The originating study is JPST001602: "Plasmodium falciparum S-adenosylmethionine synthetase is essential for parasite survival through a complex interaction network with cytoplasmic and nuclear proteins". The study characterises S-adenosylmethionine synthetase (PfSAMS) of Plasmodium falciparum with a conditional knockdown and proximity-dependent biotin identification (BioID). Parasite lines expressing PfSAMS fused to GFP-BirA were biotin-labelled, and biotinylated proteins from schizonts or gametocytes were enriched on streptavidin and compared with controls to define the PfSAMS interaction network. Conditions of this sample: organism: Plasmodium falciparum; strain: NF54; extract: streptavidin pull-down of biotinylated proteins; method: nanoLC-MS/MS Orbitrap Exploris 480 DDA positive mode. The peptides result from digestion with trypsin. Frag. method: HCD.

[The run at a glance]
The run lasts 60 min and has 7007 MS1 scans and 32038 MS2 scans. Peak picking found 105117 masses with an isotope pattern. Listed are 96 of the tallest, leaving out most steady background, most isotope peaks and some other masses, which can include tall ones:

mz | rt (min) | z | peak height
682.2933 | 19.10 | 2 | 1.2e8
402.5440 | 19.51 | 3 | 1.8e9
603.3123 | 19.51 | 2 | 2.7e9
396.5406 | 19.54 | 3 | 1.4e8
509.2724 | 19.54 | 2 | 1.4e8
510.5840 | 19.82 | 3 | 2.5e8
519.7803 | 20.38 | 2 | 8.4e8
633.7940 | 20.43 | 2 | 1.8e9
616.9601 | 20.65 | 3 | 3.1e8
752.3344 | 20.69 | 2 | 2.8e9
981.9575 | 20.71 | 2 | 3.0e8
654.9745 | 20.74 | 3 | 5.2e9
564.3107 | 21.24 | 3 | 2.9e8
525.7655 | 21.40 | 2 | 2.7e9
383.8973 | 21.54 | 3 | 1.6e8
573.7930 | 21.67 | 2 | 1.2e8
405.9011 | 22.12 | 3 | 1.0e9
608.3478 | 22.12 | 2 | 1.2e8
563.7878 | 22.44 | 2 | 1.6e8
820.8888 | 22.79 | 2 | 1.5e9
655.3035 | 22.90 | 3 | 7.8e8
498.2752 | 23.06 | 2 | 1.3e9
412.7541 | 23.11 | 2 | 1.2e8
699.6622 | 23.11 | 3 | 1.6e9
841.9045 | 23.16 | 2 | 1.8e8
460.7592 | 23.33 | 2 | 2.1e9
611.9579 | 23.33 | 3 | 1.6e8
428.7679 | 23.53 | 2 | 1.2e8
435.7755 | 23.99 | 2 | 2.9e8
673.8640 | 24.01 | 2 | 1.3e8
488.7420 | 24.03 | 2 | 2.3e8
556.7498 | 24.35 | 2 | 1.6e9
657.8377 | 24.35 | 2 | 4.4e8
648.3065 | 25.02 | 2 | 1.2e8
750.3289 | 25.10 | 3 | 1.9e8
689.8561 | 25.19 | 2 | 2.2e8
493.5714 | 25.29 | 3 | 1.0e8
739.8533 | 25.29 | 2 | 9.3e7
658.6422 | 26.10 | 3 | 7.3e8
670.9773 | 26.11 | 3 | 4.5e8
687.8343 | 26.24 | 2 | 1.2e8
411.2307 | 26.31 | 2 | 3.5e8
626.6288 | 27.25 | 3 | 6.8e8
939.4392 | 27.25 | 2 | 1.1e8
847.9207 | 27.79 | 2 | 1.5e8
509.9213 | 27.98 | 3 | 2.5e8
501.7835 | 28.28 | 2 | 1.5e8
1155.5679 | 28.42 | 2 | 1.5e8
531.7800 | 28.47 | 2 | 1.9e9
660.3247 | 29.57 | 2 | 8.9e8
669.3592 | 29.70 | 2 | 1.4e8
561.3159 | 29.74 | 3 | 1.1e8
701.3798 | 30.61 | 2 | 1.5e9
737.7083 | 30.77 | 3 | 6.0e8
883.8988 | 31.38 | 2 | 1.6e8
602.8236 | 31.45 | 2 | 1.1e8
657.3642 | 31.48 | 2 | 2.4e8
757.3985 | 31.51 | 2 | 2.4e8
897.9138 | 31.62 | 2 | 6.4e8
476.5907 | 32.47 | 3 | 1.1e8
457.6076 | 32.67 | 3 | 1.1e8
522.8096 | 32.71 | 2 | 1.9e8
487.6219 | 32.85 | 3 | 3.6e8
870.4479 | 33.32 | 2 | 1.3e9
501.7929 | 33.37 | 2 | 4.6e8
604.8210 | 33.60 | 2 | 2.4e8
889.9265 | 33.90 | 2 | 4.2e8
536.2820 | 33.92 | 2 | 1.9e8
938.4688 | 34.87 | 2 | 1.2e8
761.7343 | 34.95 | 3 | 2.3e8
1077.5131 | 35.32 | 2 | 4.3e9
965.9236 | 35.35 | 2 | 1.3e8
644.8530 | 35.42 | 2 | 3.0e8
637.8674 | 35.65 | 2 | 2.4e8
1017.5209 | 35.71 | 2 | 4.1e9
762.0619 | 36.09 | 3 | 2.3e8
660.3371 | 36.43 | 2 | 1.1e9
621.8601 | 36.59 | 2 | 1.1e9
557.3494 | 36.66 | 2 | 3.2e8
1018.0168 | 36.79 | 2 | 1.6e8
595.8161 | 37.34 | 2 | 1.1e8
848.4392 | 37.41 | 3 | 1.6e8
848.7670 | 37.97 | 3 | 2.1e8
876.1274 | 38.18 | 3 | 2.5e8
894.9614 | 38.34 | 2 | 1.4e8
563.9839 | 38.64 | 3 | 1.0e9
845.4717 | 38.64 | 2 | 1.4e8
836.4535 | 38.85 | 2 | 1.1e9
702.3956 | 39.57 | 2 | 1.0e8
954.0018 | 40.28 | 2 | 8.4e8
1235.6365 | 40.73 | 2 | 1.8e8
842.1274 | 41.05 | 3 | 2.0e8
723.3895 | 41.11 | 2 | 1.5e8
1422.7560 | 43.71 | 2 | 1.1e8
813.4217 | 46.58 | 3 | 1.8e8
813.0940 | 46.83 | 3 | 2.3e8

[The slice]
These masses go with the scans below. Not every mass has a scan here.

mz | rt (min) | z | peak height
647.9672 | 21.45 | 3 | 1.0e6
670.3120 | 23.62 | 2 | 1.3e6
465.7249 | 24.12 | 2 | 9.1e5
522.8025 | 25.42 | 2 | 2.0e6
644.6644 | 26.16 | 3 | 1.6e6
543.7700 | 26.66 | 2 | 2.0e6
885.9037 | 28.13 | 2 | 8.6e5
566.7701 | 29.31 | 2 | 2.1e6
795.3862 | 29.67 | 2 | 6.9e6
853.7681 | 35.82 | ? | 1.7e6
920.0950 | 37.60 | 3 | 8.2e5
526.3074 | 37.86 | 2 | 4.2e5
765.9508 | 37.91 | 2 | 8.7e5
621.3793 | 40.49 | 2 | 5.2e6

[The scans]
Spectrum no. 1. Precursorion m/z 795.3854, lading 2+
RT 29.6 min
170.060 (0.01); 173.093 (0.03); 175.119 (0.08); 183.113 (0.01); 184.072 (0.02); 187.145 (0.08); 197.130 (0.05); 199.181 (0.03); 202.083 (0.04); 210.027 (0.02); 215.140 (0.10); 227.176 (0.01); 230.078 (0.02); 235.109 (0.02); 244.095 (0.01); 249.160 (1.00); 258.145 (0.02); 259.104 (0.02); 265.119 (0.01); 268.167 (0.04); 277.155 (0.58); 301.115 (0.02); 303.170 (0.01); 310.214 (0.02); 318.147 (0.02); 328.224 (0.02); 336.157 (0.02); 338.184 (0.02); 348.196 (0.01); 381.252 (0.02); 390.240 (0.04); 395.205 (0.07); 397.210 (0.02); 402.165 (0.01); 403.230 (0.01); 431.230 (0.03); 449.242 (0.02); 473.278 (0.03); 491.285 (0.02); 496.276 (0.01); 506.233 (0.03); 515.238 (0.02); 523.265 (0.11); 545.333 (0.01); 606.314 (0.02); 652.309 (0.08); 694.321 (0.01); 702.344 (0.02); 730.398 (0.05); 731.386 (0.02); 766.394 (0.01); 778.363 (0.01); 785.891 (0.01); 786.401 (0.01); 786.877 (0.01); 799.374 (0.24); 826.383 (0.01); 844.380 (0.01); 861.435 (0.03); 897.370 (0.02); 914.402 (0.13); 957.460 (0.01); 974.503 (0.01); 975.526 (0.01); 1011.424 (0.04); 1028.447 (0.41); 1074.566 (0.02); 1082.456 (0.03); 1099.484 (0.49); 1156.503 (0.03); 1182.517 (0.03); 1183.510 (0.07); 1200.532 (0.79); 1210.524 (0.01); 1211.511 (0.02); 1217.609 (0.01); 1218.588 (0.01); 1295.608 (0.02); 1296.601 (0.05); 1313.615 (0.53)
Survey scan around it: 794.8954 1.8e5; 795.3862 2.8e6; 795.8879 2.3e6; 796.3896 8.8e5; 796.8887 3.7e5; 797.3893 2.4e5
Explained peaks:
175.119	y1 +R
338.184	y2 +Y
395.205	y3 +G
523.265	y4 +Q
652.309	y5 +E
799.374	y6 +F
914.402	y7 +D
1028.447	y8 +N
1099.484	y9 +A
1200.532	y10 +T
1313.615	y11 +I
277.155	b2 +YI
390.240	b3 +I
491.285	b4 +T
506.233	y4-NH3
897.370	y7-NH3
1011.424	y8-NH3
1082.456	y9-NH3
1182.517	y10-H2O
1183.510	y10-NH3
1295.608	y11-H2O
1296.601	y11-NH3
473.278	b4-H2O
249.160	a2
786.877	precursor-NH3²⁺
173.093	internal TA
187.145	internal IT-CO
197.130	internal IT-H2O
199.181	internal II-CO
202.083	internal ND-CO
215.140	internal IT
227.176	internal II
230.078	internal ND
301.115	internal AND
310.214	internal IIT-H2O
328.224	internal IIT
402.165	internal TAND
Best candidate: YIITANDFEQGYR
Probability: 0.99

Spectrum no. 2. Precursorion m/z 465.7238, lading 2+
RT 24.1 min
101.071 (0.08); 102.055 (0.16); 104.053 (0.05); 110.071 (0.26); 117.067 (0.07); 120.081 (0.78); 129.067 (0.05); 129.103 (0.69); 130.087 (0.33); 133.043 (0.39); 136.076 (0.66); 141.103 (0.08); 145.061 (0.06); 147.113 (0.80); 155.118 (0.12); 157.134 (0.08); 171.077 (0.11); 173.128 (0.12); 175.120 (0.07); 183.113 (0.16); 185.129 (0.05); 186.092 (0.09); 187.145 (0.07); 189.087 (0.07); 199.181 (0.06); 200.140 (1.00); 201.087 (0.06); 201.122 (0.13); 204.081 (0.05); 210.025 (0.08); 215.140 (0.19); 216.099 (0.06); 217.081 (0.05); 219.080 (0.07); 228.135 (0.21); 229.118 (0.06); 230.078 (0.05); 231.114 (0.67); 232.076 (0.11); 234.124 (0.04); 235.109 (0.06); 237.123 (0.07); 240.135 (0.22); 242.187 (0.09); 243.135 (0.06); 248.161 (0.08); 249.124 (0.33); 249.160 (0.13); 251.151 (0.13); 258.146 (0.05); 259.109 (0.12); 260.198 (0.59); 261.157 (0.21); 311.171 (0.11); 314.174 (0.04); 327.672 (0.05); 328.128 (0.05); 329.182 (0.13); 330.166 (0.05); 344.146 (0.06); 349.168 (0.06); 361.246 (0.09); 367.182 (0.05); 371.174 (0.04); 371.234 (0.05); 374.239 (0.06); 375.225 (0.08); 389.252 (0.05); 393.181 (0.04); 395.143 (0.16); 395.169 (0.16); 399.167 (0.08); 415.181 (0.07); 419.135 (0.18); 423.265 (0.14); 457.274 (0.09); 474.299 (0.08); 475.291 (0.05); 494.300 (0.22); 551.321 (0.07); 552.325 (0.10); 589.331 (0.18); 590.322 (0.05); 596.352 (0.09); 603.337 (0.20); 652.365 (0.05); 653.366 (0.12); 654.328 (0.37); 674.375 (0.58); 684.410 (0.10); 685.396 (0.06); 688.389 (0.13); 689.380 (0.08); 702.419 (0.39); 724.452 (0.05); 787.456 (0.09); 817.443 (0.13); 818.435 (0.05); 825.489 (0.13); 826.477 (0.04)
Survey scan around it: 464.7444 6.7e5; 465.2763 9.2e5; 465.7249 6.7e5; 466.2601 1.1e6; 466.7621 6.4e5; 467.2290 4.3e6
Explained peaks:
147.113	y1 +K
260.198	y2 +I
423.265	y3 +Y
494.300	y4 +A
654.328	y5 +C[+57.0215]
327.672	y5²⁺
129.103	y1-H2O
130.087	y1-NH3
242.187	y2-H2O
259.109	b2-H2O
419.135	b3-H2O
102.055	a1
249.124	a2
395.143	internal C[+57.0215]AY
120.081	F immonium
133.043	C(cam) immonium
136.076	Y immonium
Best candidate: EFC[+57.0215]AYIK
Probability: 0.99

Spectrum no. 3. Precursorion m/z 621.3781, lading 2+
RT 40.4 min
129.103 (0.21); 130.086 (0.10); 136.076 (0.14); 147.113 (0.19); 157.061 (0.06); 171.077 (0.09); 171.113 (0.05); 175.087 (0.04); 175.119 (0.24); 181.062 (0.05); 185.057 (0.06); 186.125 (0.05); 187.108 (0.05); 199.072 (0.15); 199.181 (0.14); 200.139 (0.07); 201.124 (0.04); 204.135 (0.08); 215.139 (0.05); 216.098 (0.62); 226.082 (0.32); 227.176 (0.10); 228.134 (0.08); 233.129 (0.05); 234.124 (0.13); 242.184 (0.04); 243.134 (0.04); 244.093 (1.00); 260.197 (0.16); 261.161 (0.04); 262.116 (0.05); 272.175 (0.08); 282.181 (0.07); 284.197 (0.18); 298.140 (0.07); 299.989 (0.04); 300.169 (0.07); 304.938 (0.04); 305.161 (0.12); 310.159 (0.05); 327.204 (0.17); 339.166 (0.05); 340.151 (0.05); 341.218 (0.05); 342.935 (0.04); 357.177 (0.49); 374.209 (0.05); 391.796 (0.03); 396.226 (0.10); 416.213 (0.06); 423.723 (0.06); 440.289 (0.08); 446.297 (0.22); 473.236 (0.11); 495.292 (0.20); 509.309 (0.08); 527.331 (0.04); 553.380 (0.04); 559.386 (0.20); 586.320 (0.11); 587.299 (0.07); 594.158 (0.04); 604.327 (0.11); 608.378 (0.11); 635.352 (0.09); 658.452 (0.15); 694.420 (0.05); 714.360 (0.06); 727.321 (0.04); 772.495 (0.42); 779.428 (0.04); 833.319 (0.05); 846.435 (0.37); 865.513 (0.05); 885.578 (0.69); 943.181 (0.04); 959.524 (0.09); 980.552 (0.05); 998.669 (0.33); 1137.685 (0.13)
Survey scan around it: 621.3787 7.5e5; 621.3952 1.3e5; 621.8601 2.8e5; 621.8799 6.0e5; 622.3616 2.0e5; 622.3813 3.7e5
Explained peaks:
147.113	y1 +K
260.197	y2 +I
446.297	y4 +SV
559.386	y5 +L
658.452	y6 +V
772.495	y7 +N
885.578	y8 +I
998.669	y9 +I
244.093	b2 +NE
357.177	b3 +I
129.103	y1-H2O
130.086	y1-NH3
242.184	y2-H2O
226.082	b2-H2O
339.166	b3-H2O
340.151	b3-NH3
779.428	b7-NH3
216.098	a2
187.108	internal SV
199.181	internal II-CO
200.139	internal IN-CO
201.124	internal LS
215.139	internal EI-CO
227.176	internal II
228.134	internal IN
243.134	internal EI
327.204	internal INV
341.218	internal IIN
440.289	internal IINV
Best candidate: NEIINVLSVIK
Probability: 0.99
Further peaks fit a co-eluting peptide: LGILPYLGPDGK, 2+, precursor 621.86. Ions: b2 171.113, y2 204.135, b3 284.197, y4 416.213, y5 473.236, y6 586.320, y8 846.435, y9 959.524

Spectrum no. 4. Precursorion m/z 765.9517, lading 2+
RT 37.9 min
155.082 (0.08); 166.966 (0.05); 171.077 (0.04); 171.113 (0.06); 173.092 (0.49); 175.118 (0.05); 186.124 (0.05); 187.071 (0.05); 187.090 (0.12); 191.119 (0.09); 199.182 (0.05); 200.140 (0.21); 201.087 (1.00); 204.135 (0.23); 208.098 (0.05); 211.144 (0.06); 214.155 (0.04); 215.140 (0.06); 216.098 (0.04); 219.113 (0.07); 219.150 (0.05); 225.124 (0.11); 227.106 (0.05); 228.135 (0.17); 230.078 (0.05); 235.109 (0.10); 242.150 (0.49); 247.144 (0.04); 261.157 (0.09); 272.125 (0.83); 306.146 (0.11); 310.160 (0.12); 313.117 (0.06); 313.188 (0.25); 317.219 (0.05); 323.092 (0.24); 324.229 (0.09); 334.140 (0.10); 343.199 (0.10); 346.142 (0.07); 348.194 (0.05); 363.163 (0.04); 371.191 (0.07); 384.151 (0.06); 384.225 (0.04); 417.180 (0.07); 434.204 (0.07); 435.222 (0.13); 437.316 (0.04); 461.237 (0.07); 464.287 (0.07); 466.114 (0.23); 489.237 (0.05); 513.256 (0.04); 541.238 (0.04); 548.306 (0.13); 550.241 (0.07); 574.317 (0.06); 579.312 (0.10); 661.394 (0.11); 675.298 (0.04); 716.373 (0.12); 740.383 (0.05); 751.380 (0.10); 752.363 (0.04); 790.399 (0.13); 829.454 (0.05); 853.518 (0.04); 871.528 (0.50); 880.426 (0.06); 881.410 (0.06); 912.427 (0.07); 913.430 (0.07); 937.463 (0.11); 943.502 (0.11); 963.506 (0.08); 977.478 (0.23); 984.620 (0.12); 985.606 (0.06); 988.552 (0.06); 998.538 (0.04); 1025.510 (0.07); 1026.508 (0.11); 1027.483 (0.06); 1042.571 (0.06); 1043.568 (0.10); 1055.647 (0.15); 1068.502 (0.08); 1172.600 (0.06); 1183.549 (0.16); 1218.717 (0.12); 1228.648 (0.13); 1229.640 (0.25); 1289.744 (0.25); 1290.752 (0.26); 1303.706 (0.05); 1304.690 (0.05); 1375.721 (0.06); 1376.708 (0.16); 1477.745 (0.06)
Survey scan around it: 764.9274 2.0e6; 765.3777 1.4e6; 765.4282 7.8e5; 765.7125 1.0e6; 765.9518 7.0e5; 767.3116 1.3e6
Explained peaks:
261.157	y2 +NK
348.194	y3 +S
435.222	y4 +S
548.306	y5 +L
661.394	y6 +I
871.528	y8 +PI
984.620	y9 +L
1055.647	y10 +A
1218.717	y11 +Y
1289.744	y12 +A
242.150	b2 +IQ
313.188	b3 +A
853.518	y8-H2O
225.124	b2-NH3
214.155	a2
306.146	internal AYA
324.229	internal LPI
434.204	internal QAYA
437.316	internal LPII
1290.752	y12 iso1
Best candidate: IQAYALPIILSSNK
Probability: 0.99
Further peaks fit a co-eluting peptide: AEAVFADNTFGEVNLHDFIGK, 3+, precursor 765.38. Ions: b2 201.087, y2 204.135, b3 272.125, y3 317.219, b4 371.191, y4 464.287, y5 579.312, y6 716.373, y8 943.502, y9 1042.571

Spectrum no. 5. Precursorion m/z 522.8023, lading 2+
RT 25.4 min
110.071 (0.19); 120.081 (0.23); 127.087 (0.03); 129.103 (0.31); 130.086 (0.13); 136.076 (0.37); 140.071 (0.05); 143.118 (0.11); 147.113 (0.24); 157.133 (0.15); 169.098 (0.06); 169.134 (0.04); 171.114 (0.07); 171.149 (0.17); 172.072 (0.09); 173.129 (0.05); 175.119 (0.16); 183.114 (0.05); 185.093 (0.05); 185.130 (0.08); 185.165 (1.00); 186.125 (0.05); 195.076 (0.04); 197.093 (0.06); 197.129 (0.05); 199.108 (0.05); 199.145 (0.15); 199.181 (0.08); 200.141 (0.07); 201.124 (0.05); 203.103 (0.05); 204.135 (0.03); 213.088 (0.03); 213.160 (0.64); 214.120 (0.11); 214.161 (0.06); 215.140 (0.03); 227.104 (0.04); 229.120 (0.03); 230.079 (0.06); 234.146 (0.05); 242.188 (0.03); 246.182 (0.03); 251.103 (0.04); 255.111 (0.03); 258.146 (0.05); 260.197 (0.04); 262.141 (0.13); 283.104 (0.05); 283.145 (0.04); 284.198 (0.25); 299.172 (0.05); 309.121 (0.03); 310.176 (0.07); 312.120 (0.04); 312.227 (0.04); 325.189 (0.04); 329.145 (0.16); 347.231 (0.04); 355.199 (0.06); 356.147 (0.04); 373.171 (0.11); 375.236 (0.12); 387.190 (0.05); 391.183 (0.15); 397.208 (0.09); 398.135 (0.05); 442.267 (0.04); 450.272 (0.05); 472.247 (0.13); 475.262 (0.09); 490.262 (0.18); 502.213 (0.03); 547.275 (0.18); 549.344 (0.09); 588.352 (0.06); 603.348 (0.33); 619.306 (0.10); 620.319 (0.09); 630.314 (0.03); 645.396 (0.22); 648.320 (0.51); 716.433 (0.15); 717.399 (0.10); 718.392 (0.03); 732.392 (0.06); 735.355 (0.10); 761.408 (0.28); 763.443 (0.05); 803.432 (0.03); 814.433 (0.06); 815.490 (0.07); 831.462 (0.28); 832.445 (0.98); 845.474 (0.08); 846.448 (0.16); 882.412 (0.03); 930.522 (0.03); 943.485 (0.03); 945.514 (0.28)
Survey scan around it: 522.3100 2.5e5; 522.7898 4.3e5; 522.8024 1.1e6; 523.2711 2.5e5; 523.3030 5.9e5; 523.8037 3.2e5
Explained peaks:
147.113	y1 +K
262.141	y2 +D
391.183	y3 +E
547.275	y5 +GV
648.320	y6 +T
761.408	y7 +I
832.445	y8 +A
213.160	b2 +VL
284.198	b3 +A
129.103	y1-H2O
130.086	y1-NH3
373.171	y3-H2O
472.247	y4-H2O
630.314	y6-H2O
814.433	y8-H2O
185.165	a2
157.133	internal LA-CO
185.130	internal LA
197.129	internal IT-H2O
201.124	internal VE-CO
215.140	internal IT
229.120	internal VE
258.146	internal TGV
387.190	internal TGVE
Best candidate: VLAITGVEDK
Probability: 0.99
Further peaks fit a co-eluting peptide: VNDIIDVTR, 2+, precursor 522.79. Ions: y1 175.119, b2 214.120, b3 329.145, y3 375.236, y4 490.262, y5 603.348, y6 716.433, y7 831.462

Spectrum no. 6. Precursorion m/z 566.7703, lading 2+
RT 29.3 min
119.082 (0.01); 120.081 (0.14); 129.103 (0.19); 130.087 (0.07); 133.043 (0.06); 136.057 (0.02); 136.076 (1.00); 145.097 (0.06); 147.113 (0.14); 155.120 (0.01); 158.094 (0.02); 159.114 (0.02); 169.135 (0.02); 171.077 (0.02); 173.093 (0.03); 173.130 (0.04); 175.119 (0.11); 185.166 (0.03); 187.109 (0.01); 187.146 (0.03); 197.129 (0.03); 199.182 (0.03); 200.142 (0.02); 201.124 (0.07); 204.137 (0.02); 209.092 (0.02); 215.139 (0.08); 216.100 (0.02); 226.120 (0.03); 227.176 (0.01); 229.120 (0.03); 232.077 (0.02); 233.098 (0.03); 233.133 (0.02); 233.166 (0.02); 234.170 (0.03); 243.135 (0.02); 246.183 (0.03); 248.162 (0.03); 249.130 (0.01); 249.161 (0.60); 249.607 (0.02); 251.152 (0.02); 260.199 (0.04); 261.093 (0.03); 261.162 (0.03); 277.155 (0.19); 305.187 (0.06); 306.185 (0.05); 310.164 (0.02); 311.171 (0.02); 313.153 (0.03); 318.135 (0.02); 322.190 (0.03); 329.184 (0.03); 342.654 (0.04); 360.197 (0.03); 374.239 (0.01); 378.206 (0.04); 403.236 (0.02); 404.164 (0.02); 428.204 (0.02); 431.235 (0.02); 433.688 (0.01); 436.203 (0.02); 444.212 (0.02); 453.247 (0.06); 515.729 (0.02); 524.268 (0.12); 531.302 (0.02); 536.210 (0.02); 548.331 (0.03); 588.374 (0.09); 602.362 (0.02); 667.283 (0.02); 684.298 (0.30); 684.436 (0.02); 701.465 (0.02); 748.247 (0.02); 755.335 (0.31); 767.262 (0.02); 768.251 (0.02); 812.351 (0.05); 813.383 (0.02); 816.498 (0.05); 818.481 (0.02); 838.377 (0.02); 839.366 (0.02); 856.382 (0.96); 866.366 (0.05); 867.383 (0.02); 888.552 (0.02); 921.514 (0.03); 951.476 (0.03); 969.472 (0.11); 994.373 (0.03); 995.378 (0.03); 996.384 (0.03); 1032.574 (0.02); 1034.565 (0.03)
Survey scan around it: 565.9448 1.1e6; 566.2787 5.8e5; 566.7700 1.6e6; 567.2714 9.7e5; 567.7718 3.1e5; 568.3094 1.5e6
Explained peaks:
175.119	y1 +R
322.190	y2 +F
524.268	y4 +AM
684.298	y5 +C[+57.0215]
342.654	y5²⁺
755.335	y6 +A
856.382	y7 +T
969.472	y8 +L
277.155	b2 +YL
378.206	b3 +T
158.094	y1-NH3
436.203	y3-NH3
838.377	y7-H2O
839.366	y7-NH3
360.197	b3-H2O
431.235	b4-H2O
249.161	a2
145.097	internal TA-CO
173.093	internal TA
187.146	internal LT-CO
197.129	internal LT-H2O
215.139	internal LT
232.077	internal AC[+57.0215]
404.164	internal TAC[+57.0215]A
120.081	F immonium
133.043	C(cam) immonium
136.076	Y immonium
Best candidate: YLTAC[+57.0215]AMFR
Probability: 0.99

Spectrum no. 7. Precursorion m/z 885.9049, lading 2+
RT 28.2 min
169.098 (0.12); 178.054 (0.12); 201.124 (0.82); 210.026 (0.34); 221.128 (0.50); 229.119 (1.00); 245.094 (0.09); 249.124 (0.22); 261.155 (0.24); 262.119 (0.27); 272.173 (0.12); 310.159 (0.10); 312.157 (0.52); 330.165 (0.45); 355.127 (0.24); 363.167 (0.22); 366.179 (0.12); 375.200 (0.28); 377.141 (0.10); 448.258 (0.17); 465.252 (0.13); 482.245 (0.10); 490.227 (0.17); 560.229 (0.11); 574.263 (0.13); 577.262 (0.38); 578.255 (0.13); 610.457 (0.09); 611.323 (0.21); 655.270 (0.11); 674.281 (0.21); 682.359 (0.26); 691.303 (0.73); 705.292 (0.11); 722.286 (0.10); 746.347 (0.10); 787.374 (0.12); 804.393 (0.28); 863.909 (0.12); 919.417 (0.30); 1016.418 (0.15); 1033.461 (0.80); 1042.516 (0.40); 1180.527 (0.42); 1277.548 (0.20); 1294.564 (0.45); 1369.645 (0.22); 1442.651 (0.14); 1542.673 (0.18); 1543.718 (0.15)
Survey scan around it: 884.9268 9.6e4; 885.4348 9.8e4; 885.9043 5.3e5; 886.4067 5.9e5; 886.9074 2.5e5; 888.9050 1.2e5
Explained peaks:
261.155	y2 +NK
375.200	y3 +N
490.227	y4 +D
577.262	y5 +S
691.303	y6 +N
804.393	y7 +I
919.417	y8 +D
1033.461	y9 +N
1180.527	y10 +F
1294.564	y11 +N
1542.673	y13 +TF
229.119	b2 +VE
330.165	b3 +T
560.229	y5-NH3
674.281	y6-NH3
787.374	y7-NH3
1016.418	y9-NH3
1277.548	y11-NH3
312.157	b3-H2O
201.124	a2
221.128	internal TF-CO
249.124	internal TF
262.119	internal FN
363.167	internal TFN
Best candidate: VETFNFNDINSDNNK
Probability: 0.99

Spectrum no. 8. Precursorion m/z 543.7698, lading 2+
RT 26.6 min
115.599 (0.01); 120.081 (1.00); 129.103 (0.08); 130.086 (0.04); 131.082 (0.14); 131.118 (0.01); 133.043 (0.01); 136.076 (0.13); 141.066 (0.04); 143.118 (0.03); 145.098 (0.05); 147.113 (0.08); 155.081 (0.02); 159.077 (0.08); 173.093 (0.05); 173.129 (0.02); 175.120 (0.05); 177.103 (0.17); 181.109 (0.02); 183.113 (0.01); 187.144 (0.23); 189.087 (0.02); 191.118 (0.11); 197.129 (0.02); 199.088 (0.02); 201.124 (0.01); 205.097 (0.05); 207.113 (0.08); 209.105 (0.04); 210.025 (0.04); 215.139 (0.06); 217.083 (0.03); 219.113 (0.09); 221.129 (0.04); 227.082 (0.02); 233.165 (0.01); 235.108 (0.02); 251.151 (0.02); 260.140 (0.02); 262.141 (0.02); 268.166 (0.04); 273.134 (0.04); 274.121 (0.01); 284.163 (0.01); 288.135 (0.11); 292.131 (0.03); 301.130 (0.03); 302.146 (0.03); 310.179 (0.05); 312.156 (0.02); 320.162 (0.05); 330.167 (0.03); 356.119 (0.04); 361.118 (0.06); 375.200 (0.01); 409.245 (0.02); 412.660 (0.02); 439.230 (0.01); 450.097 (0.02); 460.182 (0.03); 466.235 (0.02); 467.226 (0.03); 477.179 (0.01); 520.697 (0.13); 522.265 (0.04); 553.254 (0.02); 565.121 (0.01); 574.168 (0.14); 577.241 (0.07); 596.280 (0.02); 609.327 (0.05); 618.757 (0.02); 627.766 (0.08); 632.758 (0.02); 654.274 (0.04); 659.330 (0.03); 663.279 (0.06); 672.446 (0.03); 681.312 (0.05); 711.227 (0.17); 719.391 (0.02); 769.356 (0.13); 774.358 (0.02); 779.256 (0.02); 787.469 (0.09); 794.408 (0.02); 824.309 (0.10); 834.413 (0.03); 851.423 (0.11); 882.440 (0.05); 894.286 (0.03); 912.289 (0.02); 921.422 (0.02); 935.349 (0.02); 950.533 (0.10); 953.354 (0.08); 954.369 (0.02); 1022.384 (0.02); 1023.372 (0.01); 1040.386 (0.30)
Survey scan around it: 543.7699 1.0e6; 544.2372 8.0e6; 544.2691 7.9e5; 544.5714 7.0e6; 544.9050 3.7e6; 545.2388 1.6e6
Explained peaks:
147.113	y1 +K
310.179	y2 +Y
409.245	y3 +V
609.327	y5 +AE
769.356	y6 +C[+57.0215]
882.440	y7 +I
205.097	b2 +GF
129.103	y1-H2O
130.086	y1-NH3
177.103	a2
361.118	internal C[+57.0215]AE
120.081	F immonium
133.043	C(cam) immonium
136.076	Y immonium
Best candidate: GFIC[+57.0215]AEVYK
Probability: 0.99

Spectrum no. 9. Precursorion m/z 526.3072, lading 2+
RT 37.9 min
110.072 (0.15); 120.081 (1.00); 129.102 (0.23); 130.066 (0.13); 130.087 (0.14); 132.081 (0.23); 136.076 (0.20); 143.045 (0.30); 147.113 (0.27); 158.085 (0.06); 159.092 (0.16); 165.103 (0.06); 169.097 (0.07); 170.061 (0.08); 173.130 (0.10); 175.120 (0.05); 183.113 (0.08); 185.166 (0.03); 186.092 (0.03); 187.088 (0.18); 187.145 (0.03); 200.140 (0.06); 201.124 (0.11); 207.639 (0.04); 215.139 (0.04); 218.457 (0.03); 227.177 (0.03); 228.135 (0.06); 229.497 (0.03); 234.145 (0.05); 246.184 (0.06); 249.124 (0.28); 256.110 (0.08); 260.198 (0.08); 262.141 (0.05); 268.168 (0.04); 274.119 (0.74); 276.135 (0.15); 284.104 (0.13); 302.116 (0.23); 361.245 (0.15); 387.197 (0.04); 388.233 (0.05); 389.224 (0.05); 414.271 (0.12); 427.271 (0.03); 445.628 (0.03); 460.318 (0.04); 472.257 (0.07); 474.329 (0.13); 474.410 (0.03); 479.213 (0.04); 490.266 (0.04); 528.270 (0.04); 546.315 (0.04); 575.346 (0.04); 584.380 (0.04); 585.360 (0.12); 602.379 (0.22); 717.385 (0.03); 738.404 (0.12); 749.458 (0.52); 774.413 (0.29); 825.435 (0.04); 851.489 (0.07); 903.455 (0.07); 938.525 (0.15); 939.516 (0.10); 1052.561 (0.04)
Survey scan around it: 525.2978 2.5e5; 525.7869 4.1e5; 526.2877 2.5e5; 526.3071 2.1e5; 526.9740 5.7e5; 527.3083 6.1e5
Explained peaks:
147.113	y1 +K
234.145	y2 +S
460.318	y4 +IL
575.346	y5 +D
738.404	y6 +Y
851.489	y7 +I
938.525	y8 +S
201.124	b2 +IS
129.102	y1-H2O
130.087	y1-NH3
183.113	b2-H2O
173.130	a2
136.076	Y immonium
Best candidate: ISIYDILSK
Probability: 0.99

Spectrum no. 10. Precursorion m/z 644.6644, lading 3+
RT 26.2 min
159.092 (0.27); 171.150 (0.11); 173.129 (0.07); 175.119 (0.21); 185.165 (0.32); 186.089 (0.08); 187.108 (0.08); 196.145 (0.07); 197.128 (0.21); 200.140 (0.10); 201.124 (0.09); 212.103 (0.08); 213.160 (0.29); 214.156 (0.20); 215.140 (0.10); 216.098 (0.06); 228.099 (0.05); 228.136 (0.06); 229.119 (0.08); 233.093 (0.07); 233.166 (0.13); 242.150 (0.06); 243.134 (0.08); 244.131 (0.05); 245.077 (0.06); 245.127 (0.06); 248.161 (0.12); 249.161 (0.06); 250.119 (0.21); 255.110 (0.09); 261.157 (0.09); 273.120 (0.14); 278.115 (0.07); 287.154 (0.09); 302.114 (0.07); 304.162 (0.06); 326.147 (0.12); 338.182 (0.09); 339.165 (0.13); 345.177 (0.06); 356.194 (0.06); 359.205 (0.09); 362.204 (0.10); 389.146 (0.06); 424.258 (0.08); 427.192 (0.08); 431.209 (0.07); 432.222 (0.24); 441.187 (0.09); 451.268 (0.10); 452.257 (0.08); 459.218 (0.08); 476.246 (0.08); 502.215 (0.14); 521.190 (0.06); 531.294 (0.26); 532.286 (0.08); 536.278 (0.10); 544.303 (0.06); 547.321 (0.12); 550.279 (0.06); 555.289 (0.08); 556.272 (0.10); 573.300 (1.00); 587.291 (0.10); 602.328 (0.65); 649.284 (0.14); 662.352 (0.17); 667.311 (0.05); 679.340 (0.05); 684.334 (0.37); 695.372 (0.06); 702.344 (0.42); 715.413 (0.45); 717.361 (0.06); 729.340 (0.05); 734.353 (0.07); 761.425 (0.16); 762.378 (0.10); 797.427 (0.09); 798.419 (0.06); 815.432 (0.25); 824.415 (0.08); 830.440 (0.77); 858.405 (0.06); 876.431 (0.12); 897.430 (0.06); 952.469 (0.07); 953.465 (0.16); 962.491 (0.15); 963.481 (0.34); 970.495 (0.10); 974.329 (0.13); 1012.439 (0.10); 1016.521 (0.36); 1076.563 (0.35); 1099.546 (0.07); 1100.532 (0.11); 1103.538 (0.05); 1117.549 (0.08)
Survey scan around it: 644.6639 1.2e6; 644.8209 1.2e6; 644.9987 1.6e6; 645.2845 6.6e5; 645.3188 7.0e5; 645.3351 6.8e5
Explained peaks:
248.161	y2 +TK
362.204	y3 +N
476.246	y4 +N
573.300	y5 +P
287.154	y5²⁺
702.344	y6 +E
815.432	y7 +I
962.491	y8 +F
242.150	b2 +QL
356.194	b3 +N
970.495	b8
1117.549	b9 +F
345.177	y3-NH3
459.218	y4-NH3
555.289	y5-H2O
556.272	y5-NH3
684.334	y6-H2O
338.182	b3-H2O
339.165	b3-NH3
451.268	b4-H2O
695.372	b6-NH3
824.415	b7-NH3
952.469	b8-H2O
953.465	b8-NH3
1099.546	b9-H2O
1100.532	b9-NH3
550.279	b9-H2O²⁺
214.156	a2
326.147	internal PNN
427.192	internal PNNT
502.215	internal KDEE
521.190	internal DEEF
Best candidate: QLNIKDEEFIEPNNTK
Probability: 0.99
Further peaks fit a co-eluting peptide: AGGSWDLAVQER, 2+, precursor 644.82. Ions: y1 175.119, b3 186.089, b4 273.120, y2 304.162, y3 432.222, y5 602.328, y6 715.413, y7 830.440, y8 1016.521

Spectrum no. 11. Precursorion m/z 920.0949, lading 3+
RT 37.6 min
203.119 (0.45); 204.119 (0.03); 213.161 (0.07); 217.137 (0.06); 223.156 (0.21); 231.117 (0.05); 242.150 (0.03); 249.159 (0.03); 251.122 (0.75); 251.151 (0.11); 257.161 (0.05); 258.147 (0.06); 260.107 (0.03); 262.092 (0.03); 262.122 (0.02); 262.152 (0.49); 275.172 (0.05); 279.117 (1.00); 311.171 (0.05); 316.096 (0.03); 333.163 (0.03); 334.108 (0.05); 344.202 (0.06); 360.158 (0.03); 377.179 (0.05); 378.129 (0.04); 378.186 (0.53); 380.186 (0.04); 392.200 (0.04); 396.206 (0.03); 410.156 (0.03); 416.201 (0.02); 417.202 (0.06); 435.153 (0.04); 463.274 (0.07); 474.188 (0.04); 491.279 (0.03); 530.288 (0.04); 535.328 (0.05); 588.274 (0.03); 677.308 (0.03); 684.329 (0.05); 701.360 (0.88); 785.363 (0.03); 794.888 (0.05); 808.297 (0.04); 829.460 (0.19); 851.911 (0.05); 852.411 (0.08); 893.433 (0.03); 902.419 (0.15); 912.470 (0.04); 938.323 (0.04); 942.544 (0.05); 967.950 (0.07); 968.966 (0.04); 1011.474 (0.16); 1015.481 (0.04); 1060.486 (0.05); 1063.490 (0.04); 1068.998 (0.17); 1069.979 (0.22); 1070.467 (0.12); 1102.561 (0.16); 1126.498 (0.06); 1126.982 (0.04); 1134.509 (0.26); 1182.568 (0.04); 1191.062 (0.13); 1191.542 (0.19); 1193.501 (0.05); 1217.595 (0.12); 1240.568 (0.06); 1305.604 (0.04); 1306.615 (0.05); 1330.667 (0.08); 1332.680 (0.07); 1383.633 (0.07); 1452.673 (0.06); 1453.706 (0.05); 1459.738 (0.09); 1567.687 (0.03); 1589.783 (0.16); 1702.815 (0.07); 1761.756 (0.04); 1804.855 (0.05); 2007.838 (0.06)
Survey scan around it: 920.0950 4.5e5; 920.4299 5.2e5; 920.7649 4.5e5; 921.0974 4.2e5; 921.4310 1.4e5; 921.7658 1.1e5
Explained peaks:
262.152	y2 +SR
377.179	y3 +D
701.360	y6 +PLN
829.460	y7 +K
942.544	y8 +I
1102.561	y9 +C[+57.0215]
1217.595	y10 +D
1330.667	y11 +L
1459.738	y12 +E
794.888	y13²⁺ +E
1702.815	y14 +N
851.911	y14²⁺
902.419	y15²⁺ +T
967.950	y16²⁺ +M
1011.474	y17²⁺ +S
1068.998	y18²⁺ +D
1191.062	y20²⁺ +IM
1240.568	y21²⁺ +V
279.117	b2 +FM
378.186	b3 +V
1134.509	b19²⁺
1191.542	b20²⁺ +N
360.158	y3-NH3
474.188	y4-NH3
684.329	y6-NH3
893.433	y15-H2O²⁺
1060.486	y18-NH3²⁺
251.122	a2
213.161	internal VI
231.117	internal MV
316.096	internal MDS-H2O
334.108	internal MDS
344.202	internal MVI
435.153	internal DSMT
852.411	y14²⁺ iso1
Best candidate: FMVIMDSMTNEELDC[+57.0215]IKPLNDSR
Probability: 0.99

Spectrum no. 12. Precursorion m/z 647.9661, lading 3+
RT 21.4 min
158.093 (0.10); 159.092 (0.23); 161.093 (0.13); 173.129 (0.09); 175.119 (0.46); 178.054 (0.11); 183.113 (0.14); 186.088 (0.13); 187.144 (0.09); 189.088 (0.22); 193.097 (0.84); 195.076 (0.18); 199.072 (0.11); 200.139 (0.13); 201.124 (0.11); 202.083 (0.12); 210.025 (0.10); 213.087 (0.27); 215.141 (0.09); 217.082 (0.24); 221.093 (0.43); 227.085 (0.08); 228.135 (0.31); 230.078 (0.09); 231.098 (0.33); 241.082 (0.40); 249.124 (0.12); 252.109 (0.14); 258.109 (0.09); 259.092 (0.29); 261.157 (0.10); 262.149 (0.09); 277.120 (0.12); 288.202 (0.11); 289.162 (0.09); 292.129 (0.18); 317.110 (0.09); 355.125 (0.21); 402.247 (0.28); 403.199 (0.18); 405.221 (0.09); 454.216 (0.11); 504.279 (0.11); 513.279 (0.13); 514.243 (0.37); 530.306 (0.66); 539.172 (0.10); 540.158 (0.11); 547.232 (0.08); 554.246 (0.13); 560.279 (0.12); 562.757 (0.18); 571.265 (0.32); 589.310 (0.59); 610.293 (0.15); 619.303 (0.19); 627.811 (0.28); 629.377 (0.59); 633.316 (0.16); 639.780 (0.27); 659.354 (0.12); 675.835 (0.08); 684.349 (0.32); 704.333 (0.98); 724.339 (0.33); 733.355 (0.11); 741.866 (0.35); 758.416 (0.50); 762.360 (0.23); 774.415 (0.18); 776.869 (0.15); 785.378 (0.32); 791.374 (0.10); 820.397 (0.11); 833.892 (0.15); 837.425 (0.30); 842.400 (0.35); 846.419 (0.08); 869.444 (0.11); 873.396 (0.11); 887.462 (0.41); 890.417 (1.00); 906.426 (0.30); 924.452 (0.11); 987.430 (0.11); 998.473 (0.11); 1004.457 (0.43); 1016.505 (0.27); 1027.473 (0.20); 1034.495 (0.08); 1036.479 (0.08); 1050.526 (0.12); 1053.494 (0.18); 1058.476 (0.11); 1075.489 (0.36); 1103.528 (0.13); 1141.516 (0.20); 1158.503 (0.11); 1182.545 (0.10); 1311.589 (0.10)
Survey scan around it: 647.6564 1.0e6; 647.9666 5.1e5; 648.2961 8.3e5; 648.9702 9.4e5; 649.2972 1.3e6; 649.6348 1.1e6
Explained peaks:
175.119	y1 +R
262.149	y2 +S
504.279	y4 +EI
633.316	y5 +E
762.360	y6 +E
890.417	y7 +Q
1027.473	y8 +H
514.243	y8²⁺
1141.516	y9 +N
571.265	y9²⁺
627.811	y10²⁺ +L
684.349	y11²⁺ +L
741.866	y12²⁺ +D
785.378	y13²⁺ +S
842.400	y14²⁺ +N
259.092	b2 +EE
158.093	y1-NH3
873.396	y7-NH3
562.757	y9-NH3²⁺
619.303	y10-NH3²⁺
675.835	y11-NH3²⁺
733.355	y12-NH3²⁺
776.869	y13-NH3²⁺
833.892	y14-NH3²⁺
241.082	b2-H2O
355.125	b3-H2O
231.098	a2
317.110	internal NSD
Best candidate: EENSDLLNHQEEEISR
Probability: 0.99
Further peaks fit a co-eluting peptide: STINHGNLSEEEVQNIR, 3+, precursor 647.32. Ions: b2 189.088, y2 288.202, y3 402.247, y4 530.306, b6 610.293, y5 629.377, b7 724.339, y6 758.416, b8 837.425, y7 887.462, b9 924.452, y8 1016.505, b10 1053.494, y9 1103.528, b11 1182.545

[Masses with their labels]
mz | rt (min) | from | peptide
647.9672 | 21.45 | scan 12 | EENSDLLNHQEEEISR
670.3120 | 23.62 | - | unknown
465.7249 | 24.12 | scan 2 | EFC[+57.0215]AYIK
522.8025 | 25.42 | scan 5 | VLAITGVEDK
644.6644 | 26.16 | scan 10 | QLNIKDEEFIEPNNTK
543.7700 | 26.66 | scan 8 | GFIC[+57.0215]AEVYK
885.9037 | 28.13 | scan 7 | VETFNFNDINSDNNK
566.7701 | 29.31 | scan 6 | YLTAC[+57.0215]AMFR
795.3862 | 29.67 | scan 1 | YIITANDFEQGYR
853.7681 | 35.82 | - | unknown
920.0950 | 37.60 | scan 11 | FMVIMDSMTNEELDC[+57.0215]IKPLNDSR
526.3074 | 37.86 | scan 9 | ISIYDILSK
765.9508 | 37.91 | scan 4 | IQAYALPIILSSNK
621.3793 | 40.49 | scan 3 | NEIINVLSVIK